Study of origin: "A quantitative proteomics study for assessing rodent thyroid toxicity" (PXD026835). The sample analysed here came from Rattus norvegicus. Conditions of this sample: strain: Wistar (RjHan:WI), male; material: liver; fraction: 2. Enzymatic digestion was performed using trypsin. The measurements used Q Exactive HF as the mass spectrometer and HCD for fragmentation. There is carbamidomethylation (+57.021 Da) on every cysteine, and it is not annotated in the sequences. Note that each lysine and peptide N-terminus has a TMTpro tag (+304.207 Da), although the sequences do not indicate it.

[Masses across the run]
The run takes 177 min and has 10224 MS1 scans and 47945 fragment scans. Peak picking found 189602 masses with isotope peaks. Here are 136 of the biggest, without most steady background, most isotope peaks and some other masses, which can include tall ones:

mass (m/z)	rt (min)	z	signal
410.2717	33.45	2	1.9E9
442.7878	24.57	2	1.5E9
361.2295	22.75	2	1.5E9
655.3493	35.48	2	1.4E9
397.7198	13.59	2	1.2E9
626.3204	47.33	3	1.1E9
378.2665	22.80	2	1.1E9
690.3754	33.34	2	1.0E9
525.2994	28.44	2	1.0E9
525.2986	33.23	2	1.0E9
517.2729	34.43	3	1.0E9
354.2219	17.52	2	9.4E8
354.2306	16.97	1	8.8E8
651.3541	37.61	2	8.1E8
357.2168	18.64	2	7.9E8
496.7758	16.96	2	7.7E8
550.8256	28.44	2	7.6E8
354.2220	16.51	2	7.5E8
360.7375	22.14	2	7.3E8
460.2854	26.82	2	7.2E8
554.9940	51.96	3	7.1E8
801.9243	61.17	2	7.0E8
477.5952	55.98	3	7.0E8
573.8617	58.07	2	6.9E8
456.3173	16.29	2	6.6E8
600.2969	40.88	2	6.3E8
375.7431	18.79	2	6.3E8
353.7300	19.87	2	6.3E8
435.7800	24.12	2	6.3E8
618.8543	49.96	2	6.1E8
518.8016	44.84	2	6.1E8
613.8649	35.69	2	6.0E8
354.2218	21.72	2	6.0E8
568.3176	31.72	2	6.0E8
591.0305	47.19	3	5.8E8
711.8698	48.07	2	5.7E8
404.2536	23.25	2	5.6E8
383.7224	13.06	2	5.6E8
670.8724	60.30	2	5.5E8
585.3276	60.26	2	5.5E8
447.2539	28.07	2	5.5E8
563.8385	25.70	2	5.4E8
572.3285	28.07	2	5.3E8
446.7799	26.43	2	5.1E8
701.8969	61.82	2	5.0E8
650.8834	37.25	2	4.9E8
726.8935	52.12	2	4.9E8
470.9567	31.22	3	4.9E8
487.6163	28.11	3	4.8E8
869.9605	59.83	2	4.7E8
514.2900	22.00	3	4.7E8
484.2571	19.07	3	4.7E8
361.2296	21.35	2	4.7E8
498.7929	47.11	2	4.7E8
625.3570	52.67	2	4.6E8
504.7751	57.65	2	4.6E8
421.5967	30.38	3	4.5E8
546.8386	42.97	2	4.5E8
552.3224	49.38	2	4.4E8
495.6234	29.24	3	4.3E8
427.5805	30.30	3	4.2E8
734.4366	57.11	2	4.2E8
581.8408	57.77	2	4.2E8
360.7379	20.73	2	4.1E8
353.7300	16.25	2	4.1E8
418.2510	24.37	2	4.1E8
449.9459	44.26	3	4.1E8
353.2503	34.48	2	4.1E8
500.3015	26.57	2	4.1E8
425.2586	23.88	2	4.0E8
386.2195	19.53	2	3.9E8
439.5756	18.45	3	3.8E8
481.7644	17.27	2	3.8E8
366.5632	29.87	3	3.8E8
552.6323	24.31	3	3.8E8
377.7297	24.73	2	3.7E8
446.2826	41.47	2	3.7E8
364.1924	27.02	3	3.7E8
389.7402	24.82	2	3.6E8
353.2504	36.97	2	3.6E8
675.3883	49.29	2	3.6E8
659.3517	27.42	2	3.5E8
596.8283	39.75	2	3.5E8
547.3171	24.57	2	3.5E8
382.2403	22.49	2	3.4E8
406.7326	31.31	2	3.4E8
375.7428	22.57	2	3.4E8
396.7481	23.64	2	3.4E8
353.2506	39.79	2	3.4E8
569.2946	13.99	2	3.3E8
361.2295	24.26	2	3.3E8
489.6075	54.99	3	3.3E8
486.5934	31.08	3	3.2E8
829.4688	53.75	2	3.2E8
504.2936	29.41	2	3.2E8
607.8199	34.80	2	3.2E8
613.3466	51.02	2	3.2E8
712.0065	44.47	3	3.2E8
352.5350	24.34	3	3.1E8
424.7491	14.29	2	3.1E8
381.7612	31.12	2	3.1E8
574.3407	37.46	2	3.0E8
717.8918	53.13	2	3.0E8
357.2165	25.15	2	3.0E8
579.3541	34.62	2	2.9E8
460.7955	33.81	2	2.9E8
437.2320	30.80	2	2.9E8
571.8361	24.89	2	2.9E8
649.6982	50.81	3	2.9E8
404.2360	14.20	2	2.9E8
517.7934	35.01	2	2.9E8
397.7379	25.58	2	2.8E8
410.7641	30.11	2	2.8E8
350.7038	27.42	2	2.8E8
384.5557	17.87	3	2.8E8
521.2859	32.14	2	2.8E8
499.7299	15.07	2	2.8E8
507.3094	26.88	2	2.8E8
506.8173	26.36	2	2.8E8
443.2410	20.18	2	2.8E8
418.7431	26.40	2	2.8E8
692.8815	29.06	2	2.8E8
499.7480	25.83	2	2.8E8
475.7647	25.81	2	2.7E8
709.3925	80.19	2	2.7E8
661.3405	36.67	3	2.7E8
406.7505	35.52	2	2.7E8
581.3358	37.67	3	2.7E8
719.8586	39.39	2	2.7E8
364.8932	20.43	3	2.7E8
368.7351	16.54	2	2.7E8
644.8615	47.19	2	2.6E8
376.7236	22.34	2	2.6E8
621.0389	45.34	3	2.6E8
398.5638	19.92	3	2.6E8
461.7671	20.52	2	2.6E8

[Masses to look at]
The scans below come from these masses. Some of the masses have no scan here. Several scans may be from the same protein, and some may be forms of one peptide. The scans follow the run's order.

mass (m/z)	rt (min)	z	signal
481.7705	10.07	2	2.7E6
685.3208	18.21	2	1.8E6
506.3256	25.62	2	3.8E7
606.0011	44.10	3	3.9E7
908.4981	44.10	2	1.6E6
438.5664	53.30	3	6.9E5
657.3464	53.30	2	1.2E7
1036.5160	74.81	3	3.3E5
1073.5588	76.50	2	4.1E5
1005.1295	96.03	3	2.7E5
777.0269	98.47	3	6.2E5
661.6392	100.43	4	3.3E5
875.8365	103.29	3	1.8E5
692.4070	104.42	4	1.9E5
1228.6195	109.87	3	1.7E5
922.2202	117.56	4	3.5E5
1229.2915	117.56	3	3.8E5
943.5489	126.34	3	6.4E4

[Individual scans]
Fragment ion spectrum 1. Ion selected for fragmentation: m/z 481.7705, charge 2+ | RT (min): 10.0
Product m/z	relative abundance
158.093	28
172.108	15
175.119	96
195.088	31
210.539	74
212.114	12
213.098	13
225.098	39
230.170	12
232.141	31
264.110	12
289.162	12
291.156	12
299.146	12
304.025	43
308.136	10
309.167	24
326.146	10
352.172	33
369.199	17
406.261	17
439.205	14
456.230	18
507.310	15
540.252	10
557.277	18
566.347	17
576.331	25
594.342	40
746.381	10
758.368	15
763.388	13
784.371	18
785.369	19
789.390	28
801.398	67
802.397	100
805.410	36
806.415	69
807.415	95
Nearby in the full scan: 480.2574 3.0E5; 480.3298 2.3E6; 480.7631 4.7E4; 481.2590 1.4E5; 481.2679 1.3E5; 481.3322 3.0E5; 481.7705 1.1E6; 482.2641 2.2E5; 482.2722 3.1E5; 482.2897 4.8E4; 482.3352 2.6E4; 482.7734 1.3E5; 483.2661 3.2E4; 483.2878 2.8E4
Top candidate: not identified

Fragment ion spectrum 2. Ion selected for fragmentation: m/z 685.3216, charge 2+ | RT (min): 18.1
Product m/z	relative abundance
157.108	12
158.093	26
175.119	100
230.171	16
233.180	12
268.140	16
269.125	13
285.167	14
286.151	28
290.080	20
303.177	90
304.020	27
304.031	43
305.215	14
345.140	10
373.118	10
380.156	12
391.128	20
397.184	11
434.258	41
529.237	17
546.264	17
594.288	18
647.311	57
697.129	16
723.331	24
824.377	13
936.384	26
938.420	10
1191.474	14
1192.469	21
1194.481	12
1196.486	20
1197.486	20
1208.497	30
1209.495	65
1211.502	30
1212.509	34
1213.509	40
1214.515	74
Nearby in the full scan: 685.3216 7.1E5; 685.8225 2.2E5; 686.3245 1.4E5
Top candidate: ECETNEQR, confident, 99%
Source protein: Solute carrier family 43, member 1 (Slc43a1, A0A8I6A4J7)
Annotated peaks:
175.119 → y1
303.177 → y2
647.311 → y5
434.258 → b1
286.151 → y2-NH3
158.093 → y1-NH3
936.384 → y7
723.331 → b3
391.128 → int. CET
290.080 → int. CE
594.288 → b2
546.264 → y4
529.237 → y4-NH3
305.215 → cleaved tag
285.167 → y2-H2O
824.377 → b4
157.108 → y1-H2O
373.118 → int. CET-H2O
938.420 → b5
345.140 → int. ETN

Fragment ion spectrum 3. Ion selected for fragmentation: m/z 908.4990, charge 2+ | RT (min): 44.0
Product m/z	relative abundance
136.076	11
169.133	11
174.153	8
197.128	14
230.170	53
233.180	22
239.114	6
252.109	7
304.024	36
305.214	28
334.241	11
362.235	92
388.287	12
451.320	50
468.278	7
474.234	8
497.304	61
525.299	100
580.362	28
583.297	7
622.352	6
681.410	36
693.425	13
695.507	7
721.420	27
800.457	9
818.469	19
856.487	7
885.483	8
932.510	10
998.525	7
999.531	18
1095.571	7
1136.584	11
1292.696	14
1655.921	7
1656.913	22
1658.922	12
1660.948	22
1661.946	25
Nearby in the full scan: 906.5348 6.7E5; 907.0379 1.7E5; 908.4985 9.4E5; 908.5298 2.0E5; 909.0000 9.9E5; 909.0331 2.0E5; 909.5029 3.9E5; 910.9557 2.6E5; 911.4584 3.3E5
Top candidate: GYPVYNHTEK, confident, 99%
Source protein: Glycine N-acyltransferase-like protein (Glyatl1, B1H250)
Annotated peaks:
525.299 → b2
362.235 → b1
497.304 → a2
451.320 → y1
681.410 → y3
580.362 → y2
305.214 → cleaved tag
721.420 → b4
818.469 → y4
197.128 → int. PV
693.425 → a4
169.133 → int. PV-CO
334.241 → a1
136.076 → imm. Y
932.510 → y5
800.457 → y4-H2O
474.234 → int. PVYN
252.109 → int. NH
1095.571 → y6
998.525 → b6
622.352 → b3
239.114 → int. HT

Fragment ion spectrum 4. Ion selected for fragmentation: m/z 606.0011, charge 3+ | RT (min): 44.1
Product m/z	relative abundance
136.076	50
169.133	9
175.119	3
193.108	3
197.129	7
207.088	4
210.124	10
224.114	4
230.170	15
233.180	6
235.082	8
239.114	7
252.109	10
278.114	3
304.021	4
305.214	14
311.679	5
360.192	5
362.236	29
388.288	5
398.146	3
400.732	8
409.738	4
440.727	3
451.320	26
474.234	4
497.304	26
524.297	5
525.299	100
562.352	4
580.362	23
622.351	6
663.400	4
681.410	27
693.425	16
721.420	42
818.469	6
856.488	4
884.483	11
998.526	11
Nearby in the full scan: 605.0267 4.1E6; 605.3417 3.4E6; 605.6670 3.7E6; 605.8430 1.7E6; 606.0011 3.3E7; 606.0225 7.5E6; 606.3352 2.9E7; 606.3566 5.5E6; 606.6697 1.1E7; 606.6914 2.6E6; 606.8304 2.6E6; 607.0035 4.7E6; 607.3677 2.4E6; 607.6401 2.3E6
Same neutral mass as scan 3, at another charge and at about the same time. Recurring here: that scan's b2, b3, b4, b6, y1, y2, y3 and y4.
Top candidate: GYPVYNHTEK, confident, 99%
Source protein: Glycine N-acyltransferase-like protein (Glyatl1, B1H250)
Annotated peaks:
525.299 → b2
136.076 → imm. Y
721.420 → b4
362.236 → b1
681.410 → y3
497.304 → a2
451.320 → y1
580.362 → y2
693.425 → a4
305.214 → cleaved tag
884.483 → b5
998.526 → b6
252.109 → int. NH
169.133 → int. PV-CO
400.732 → y4-H2O^2
197.129 → int. PV
239.114 → int. HT
622.351 → b3
818.469 → y4
360.192 → int. YPV
856.488 → a5
562.352 → y2-H2O
474.234 → int. PVYN
663.400 → y3-H2O
224.114 → int. NH-CO
409.738 → y4^2
278.114 → int. YN

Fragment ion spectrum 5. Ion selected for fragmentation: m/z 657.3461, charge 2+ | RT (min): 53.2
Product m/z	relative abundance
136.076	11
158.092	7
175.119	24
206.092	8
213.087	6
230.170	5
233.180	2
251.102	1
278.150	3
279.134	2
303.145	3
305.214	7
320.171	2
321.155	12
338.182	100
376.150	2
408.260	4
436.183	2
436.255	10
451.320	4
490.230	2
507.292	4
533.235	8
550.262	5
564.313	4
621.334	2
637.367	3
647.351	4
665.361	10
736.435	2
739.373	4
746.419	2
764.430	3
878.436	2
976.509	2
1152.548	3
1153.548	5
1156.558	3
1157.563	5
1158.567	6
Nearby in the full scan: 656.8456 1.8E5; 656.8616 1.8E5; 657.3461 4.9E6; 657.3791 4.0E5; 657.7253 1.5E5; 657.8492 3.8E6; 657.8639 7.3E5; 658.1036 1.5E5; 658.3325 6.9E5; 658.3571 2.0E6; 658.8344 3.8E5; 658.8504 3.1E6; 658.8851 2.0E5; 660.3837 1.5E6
Top candidate: MAGTVPDYR, confident, 99%
Source protein: Glycine N-acyltransferase-like protein (Glyatl1, B1H250)
Annotated peaks:
338.182 → y2
175.119 → y1
321.155 → y2-NH3
136.076 → imm. Y
665.361 → b4
436.255 → b1
533.235 → y4-NH3
305.214 → cleaved tag
158.092 → y1-NH3
213.087 → int. PD
550.262 → y4
408.260 → a1
564.313 → b3
507.292 → b2
647.351 → b4-H2O
637.367 → a4
764.430 → b5
376.150 → int. PDY
736.435 → a5
436.183 → y3-NH3
976.509 → b7
878.436 → y8
746.419 → b5-H2O
320.171 → y2-H2O

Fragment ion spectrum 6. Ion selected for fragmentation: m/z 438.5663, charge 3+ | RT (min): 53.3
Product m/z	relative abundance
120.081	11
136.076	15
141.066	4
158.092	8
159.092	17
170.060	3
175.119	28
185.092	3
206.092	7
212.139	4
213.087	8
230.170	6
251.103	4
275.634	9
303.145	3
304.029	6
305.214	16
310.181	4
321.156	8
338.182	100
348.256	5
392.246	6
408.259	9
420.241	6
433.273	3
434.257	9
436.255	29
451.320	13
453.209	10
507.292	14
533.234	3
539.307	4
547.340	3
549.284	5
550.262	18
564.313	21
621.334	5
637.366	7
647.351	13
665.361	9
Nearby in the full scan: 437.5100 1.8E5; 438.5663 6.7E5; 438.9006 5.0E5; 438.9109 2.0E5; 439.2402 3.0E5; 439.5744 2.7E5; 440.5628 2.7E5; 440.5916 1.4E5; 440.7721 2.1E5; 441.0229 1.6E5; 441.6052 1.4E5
The same neutral mass as scan 5, at another charge and at about the same time. Shared peaks include scan 5's b1, b2, b3, b4, y1, y2 and y4.
Top candidate: MAGTVPDYR, confident, 99%
Source protein: Glycine N-acyltransferase-like protein (Glyatl1, B1H250)
Annotated peaks:
338.182 → y2
436.255 → b1
175.119 → y1
564.313 → b3
550.262 → y4
305.214 → cleaved tag
136.076 → imm. Y
507.292 → b2
647.351 → b4-H2O
453.209 → y3
665.361 → b4
275.634 → y4^2
408.259 → a1
321.156 → y2-NH3
158.092 → y1-NH3
213.087 → int. PD
637.366 → a4
533.234 → y4-NH3
185.092 → int. PD-CO

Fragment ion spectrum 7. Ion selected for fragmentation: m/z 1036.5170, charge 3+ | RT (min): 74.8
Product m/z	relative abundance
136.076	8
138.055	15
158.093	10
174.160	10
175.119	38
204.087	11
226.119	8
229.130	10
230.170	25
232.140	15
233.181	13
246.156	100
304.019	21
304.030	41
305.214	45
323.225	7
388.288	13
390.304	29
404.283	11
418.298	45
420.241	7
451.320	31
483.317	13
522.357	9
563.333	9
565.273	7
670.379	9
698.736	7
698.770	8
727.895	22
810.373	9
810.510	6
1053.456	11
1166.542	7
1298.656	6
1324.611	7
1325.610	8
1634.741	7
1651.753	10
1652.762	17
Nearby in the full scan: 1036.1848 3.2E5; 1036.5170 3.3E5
Top candidate: IKDCVDDPTEGTLNESASFGDAR picked at isotope +2, confident, 99%
Source protein: Solute carrier family 43, member 1 (Slc43a1, A0A8I6A4J7)
Annotated peaks:
246.156 → y2
418.298 → b1
305.214 → cleaved tag
175.119 → y1
390.304 → a1
727.895 → b7^2
1652.762 → y16 13C
483.317 → b3^2
1053.456 → y10
158.093 → y1-NH3
229.130 → y2-NH3
1651.753 → y16
670.379 → b6^2
810.373 → y8
563.333 → b4^2
1325.610 → y13 13C
1166.542 → y11
565.273 → y5
1324.611 → y13
1634.741 → y16-NH3

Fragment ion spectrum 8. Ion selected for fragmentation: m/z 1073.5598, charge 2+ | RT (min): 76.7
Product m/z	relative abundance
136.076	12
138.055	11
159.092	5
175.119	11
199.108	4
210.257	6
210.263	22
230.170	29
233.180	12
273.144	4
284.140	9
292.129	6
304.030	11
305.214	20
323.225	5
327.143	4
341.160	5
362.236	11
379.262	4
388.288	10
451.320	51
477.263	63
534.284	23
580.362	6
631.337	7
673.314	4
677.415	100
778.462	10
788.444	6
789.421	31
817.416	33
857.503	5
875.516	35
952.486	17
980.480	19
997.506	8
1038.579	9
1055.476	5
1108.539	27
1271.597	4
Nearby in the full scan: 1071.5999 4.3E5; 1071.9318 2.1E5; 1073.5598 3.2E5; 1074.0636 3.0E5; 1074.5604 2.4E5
Top candidate: GDGPWYQYPTPEK, confident, 99%
Source protein: NADH dehydrogenase [ubiquinone] 1 beta subcomplex subunit 5, mitochondrial (Ndufb5, D4A565)
Annotated peaks:
677.415 → y3
477.263 → b2
451.320 → y1
875.516 → y5
817.416 → b5
789.421 → a5
1108.539 → b7
534.284 → b3
305.214 → cleaved tag
980.480 → b6
952.486 → a6
136.076 → imm. Y
362.236 → b1
778.462 → y4
284.140 → int. PW
1038.579 → y6
631.337 → b4
292.129 → int. YQ
580.362 → y2
341.160 → int. GPW
159.092 → imm. W
857.503 → y5-H2O
1271.597 → b8
199.108 → int. PT

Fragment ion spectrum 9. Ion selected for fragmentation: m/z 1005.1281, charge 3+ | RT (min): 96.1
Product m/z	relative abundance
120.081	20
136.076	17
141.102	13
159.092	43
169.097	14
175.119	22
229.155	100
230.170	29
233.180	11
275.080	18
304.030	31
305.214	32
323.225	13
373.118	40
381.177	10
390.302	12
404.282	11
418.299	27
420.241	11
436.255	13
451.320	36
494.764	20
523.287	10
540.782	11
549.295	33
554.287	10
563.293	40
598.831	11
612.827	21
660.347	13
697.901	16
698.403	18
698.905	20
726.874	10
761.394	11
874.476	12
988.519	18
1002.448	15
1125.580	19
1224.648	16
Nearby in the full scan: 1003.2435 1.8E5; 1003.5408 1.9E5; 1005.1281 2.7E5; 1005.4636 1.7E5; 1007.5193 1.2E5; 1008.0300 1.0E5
Top candidate: MSHTLNHVPMPCDWNQWNCAPL picked at isotope +1, probable, 95%
Source protein: Glycine N-acyltransferase-like protein (Glyatl1, B1H250)
Annotated peaks:
229.155 → y2
159.092 → imm. W
563.293 → b7^2
373.118 → int. PCD
305.214 → cleaved tag
612.827 → b8^2
494.764 → b6^2
1125.580 → b7
988.519 → b6
275.080 → int. NC
1224.648 → b8
1002.448 → y8
169.097 → int. AP
660.347 → b3
141.102 → int. AP-CO
436.255 → b1
874.476 → b5
761.394 → b4
523.287 → b2
726.874 → b10^2
554.287 → b7-H2O^2

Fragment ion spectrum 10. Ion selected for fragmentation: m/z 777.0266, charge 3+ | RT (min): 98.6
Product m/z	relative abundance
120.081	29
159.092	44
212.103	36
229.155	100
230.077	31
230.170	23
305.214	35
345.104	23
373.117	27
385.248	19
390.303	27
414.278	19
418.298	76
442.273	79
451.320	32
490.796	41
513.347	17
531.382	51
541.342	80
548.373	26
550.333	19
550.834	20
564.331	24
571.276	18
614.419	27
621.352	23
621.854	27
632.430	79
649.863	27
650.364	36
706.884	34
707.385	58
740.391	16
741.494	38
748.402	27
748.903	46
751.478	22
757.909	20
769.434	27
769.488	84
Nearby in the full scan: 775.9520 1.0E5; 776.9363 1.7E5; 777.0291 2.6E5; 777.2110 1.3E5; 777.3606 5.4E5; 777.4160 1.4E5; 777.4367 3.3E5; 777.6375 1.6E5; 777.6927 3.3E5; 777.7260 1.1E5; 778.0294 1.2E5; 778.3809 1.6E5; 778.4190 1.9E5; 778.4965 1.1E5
Top candidate: HVPMPCDWNQWNCAPL, likely, 80%
Source protein: Glycine N-acyltransferase-like protein (Glyatl1, B1H250), if the peptide is right
Annotated peaks:
229.155 → y2
541.342 → b2
442.273 → b1
159.092 → imm. W
305.214 → cleaved tag
373.117 → int. PCD
769.434 → b4
414.278 → a1
571.276 → b7^2
513.347 → a2

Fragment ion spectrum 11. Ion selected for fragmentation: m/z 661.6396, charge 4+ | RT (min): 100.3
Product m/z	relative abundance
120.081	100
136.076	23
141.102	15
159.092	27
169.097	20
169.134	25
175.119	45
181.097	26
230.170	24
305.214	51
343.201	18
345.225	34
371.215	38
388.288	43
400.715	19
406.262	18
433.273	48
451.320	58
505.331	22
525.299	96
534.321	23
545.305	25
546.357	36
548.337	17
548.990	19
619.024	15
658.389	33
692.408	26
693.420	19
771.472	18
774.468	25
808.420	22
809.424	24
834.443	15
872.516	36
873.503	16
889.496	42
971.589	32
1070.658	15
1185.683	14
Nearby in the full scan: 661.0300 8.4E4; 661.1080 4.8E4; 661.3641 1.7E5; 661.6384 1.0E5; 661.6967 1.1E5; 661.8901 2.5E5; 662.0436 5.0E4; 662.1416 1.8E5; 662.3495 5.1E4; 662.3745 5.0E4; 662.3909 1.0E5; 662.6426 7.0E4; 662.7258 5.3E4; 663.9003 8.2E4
Top candidate: QLLDDHKDVVTLLAEGLR, confident, 99%
Source protein: Branched-chain alpha-ketoacid dehydrogenase kinase (Bckdk, Q00972)
Annotated peaks:
525.299 → b8^3
305.214 → cleaved tag
433.273 → b1
175.119 → y1
889.496 → b5
872.516 → y8
546.357 → b2
345.225 → y3
658.389 → y6
971.589 → y9
545.305 → y5
774.468 → b4
771.472 → y7
548.337 → int. KD
1070.658 → y10
1185.683 → y11

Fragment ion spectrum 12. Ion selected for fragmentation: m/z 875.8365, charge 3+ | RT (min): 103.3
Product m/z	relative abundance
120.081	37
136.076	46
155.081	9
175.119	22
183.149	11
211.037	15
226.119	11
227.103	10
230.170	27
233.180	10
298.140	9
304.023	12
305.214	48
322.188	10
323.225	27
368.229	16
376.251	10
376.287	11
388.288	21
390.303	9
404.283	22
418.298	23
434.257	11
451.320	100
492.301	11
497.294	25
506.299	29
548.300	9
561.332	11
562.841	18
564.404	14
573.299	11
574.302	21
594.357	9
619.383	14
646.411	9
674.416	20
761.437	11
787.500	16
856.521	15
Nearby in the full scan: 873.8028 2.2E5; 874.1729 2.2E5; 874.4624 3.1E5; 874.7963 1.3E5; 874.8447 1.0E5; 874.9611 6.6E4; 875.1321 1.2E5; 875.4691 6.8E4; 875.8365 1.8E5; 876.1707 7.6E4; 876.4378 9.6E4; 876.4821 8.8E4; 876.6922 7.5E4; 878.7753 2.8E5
Top candidate: AQGLISHIIYAQTLVM[Oxidation]DK, probable, 90%
Source protein: Glycine N-acyltransferase-like protein (Glyatl1, B1H250)
Annotated peaks:
451.320 → y1
305.214 → cleaved tag
136.076 → imm. Y
506.299 → b7^2
497.294 → b7-H2O^2
674.416 → b4
562.841 → b8^2
787.500 → b5
856.521 → b6-H2O
619.383 → b9^2
561.332 → b3
376.251 → b1

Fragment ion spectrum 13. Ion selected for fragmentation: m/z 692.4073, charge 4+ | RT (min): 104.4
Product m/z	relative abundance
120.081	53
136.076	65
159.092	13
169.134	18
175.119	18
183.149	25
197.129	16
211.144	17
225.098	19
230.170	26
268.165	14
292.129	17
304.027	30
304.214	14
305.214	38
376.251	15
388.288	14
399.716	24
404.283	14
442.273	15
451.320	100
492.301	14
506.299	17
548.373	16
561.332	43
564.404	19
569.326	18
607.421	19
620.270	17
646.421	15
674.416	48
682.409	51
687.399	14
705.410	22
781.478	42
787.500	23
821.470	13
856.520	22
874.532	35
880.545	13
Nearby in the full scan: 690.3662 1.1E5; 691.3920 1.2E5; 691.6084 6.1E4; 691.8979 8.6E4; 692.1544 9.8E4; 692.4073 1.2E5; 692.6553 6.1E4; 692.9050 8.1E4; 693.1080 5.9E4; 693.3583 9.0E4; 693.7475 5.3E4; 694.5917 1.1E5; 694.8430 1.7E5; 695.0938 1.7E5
Top candidate: AQGLISHIIYAQTLVMDKR picked at isotope +1, confident, 99%
Source protein: Glycine N-acyltransferase-like protein (Glyatl1, B1H250)
Annotated peaks:
136.076 → imm. Y
674.416 → b4
561.332 → b3
305.214 → cleaved tag
874.532 → b6
787.500 → b5
856.520 → b6-H2O
607.421 → y2
175.119 → y1
506.299 → b7^2
376.251 → b1
646.421 → a4
304.214 → y2^2
821.470 → y11^2

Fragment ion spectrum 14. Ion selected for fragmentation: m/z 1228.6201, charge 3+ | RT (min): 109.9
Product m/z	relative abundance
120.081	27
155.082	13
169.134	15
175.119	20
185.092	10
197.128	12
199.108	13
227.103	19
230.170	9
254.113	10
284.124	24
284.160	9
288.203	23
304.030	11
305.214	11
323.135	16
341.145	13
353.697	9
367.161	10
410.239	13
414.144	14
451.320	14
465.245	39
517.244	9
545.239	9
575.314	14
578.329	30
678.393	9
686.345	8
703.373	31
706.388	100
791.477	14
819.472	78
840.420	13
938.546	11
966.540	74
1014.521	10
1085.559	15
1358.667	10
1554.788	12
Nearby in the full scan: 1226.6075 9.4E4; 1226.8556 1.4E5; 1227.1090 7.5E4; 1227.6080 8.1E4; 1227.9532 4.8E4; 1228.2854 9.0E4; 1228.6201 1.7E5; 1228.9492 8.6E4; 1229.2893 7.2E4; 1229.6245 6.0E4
Top candidate: CIQIFPSSCLLGPEGTPVSWALM[Oxidation]DQTGEIR picked at isotope +1, probable, 85%
Source protein: Glycine N-acyltransferase-like protein (Glyatl1, B1H250)
Annotated peaks:
706.388 → b3
819.472 → b4
966.540 → b5
465.245 → b1
703.373 → y6
578.329 → b2
120.081 → imm. F
284.124 → int. GPE
288.203 → y2
175.119 → y1
227.103 → int. PE
1085.559 → y10-CH4SO
169.134 → int. PV-CO
791.477 → a4
575.314 → y5
341.145 → int. GPEG
199.108 → int. TP
155.082 → int. GP
1554.788 → y14-CH4SO
197.128 → int. PV
305.214 → cleaved tag
938.546 → a5
185.092 → int. PS
1358.667 → y12-CH4SO
1014.521 → y9-CH4SO
284.160 → int. PVS
545.239 → int. PSSCL
678.393 → a3
686.345 → y6-NH3

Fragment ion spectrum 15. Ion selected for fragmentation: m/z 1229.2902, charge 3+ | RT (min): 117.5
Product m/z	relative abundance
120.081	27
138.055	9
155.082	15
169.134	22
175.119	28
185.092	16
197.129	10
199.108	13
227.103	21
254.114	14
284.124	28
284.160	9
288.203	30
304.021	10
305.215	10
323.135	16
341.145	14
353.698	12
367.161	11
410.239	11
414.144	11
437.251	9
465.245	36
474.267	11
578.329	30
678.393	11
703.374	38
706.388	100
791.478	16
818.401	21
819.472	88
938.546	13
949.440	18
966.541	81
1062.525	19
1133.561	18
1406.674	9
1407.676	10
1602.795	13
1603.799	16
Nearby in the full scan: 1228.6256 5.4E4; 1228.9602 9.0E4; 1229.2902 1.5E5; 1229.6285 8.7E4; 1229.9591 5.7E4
Top candidate: CIQIFP[Oxidation]SSCLLGPEGTPVSWALMDQTGEIR picked at isotope +3, possible, 40%; CIQIFPSSCLLGP[Oxidation]EGTPVSWALMDQTGEIR picked at isotope +3, possible, 40%
Same sequence; the site is what is uncertain.
Source protein: Glycine N-acyltransferase-like protein (Glyatl1, B1H250)
Annotated peaks for the leading candidate:
706.388 → b3
819.472 → b4
966.541 → b5
703.374 → y6
465.245 → b1
288.203 → y2
578.329 → b2
284.124 → int. GPE
175.119 → y1
120.081 → imm. F
169.134 → int. PV-CO
227.103 → int. PE
818.401 → y7
1062.525 → y9
949.440 → y8
1133.561 → y10
1603.799 → y14 13C
791.478 → a4
155.082 → int. GP
341.145 → int. GPEG
199.108 → int. TP
938.546 → a5
1602.795 → y14
678.393 → a3
474.267 → y4
197.129 → int. PV
1407.676 → y12 13C
305.215 → cleaved tag
1406.674 → y12
284.160 → int. PVS
437.251 → a1

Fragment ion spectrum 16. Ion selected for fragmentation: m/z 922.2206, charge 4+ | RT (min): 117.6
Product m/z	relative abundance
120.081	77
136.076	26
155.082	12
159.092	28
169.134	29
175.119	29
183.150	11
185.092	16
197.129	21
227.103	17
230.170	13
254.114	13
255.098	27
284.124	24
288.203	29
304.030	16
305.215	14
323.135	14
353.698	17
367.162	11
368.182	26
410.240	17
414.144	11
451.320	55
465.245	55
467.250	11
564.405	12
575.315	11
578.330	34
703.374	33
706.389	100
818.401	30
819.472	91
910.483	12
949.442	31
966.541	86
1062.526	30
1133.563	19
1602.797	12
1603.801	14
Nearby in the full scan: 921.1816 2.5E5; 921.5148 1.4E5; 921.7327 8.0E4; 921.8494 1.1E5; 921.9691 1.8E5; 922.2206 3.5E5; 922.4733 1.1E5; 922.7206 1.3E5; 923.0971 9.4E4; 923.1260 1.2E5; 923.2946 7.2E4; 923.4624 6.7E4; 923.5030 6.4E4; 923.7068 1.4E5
Top candidate: CIQIFPSSCLLGPEGTPVSW[Oxidation]ALMDQTGEIR picked at isotope +3, possible, 50%; CIQIFP[Oxidation]SSCLLGPEGTPVSWALMDQTGEIR picked at isotope +3, unlikely, 20%; CIQIFPSSCLLGP[Oxidation]EGTPVSWALMDQTGEIR picked at isotope +3, unlikely, 20%
Same sequence; the site is what is uncertain.
Source protein: Glycine N-acyltransferase-like protein (Glyatl1, B1H250)
Annotated peaks for the leading candidate:
706.389 → b3
819.472 → b4
966.541 → b5
120.081 → imm. F
465.245 → b1
578.330 → b2
703.374 → y6
949.442 → y8
818.401 → y7
1062.526 → y9
169.134 → int. PV-CO
175.119 → y1
288.203 → y2
159.092 → imm. W
284.124 → int. GPE
197.129 → int. PV
1133.563 → y10
227.103 → int. PE
185.092 → int. PS
305.215 → cleaved tag
155.082 → int. GP
575.315 → y5

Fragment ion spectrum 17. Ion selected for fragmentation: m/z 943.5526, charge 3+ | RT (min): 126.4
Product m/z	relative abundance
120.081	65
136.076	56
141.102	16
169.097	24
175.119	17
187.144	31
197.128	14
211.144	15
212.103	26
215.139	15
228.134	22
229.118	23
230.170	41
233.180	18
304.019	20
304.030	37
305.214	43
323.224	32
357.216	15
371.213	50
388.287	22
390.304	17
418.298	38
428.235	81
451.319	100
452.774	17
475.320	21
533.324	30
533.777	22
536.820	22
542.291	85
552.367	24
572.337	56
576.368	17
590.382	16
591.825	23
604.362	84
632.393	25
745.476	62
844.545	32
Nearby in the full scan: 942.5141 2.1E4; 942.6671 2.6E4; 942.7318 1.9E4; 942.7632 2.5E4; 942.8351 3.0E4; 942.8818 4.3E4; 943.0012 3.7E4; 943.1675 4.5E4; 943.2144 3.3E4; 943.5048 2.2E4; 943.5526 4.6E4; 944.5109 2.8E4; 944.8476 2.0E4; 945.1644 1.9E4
Top candidate: LDVLVNNAYAGVQAILNTTTK picked at isotope +2, likely, 75%
Source protein: Dehydrogenase/reductase SDR family member 1 (Dhrs1, F7F1T8), if the peptide is right
Annotated peaks:
451.319 → y1
745.476 → b4
136.076 → imm. Y
305.214 → cleaved tag
418.298 → b1
844.545 → b5
533.324 → b2
632.393 → b3
552.367 → y2
228.134 → int. AGV
390.304 → a1

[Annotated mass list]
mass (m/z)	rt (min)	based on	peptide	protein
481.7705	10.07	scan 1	no label	-
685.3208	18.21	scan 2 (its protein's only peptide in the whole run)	ECETNEQR	Slc43a1 (rests on one peptide)
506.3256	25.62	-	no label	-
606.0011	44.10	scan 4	GYPVYNHTEK	Glyatl1
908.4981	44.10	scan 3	GYPVYNHTEK	Glyatl1
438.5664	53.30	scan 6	MAGTVPDYR	Glyatl1
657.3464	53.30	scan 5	MAGTVPDYR	Glyatl1
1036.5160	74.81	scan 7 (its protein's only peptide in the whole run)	IKDCVDDPTEGTLNESASFGDAR picked at isotope +2	Slc43a1 (rests on one peptide)
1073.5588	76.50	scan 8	GDGPWYQYPTPEK	Ndufb5
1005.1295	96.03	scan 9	MSHTLNHVPMPCDWNQWNCAPL picked at isotope +1	Glyatl1
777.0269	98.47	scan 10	HVPMPCDWNQWNCAPL (uncertain)	Glyatl1, if the peptide is right
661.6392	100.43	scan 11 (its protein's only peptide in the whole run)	QLLDDHKDVVTLLAEGLR	Bckdk (rests on one peptide)
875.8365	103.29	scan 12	AQGLISHIIYAQTLVM[Oxidation]DK	Glyatl1
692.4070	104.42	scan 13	AQGLISHIIYAQTLVMDKR picked at isotope +1	Glyatl1
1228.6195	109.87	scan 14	CIQIFPSSCLLGPEGTPVSWALM[Oxidation]DQTGEIR picked at isotope +1	Glyatl1
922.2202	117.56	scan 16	CIQIFPSSCLLGPEGTPVSW[Oxidation]ALMDQTGEIR picked at isotope +3 (site uncertain)	Glyatl1
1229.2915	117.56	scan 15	CIQIFP[Oxidation]SSCLLGPEGTPVSWALMDQTGEIR picked at isotope +3 (site uncertain)	Glyatl1
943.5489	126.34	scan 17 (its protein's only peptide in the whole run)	LDVLVNNAYAGVQAILNTTTK picked at isotope +2 (uncertain)	Dhrs1, if the peptide is right (rests on one peptide)

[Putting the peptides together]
- Scans 2 and 7: 2 peptides of Solute carrier family 43, member 1 (Slc43a1, A0A8I6A4J7). These scans cover residues 380-387 and 423-445 of its 606 residues.
- Scans 3, 4, 5, 6, 9, 12, 13, 14, 15 and 16: 6 peptides of Glycine N-acyltransferase-like protein (Glyatl1, B1H250). These scans cover residues 200-267 and 275-296 of its 296 residues. Scan 10 may belong here too.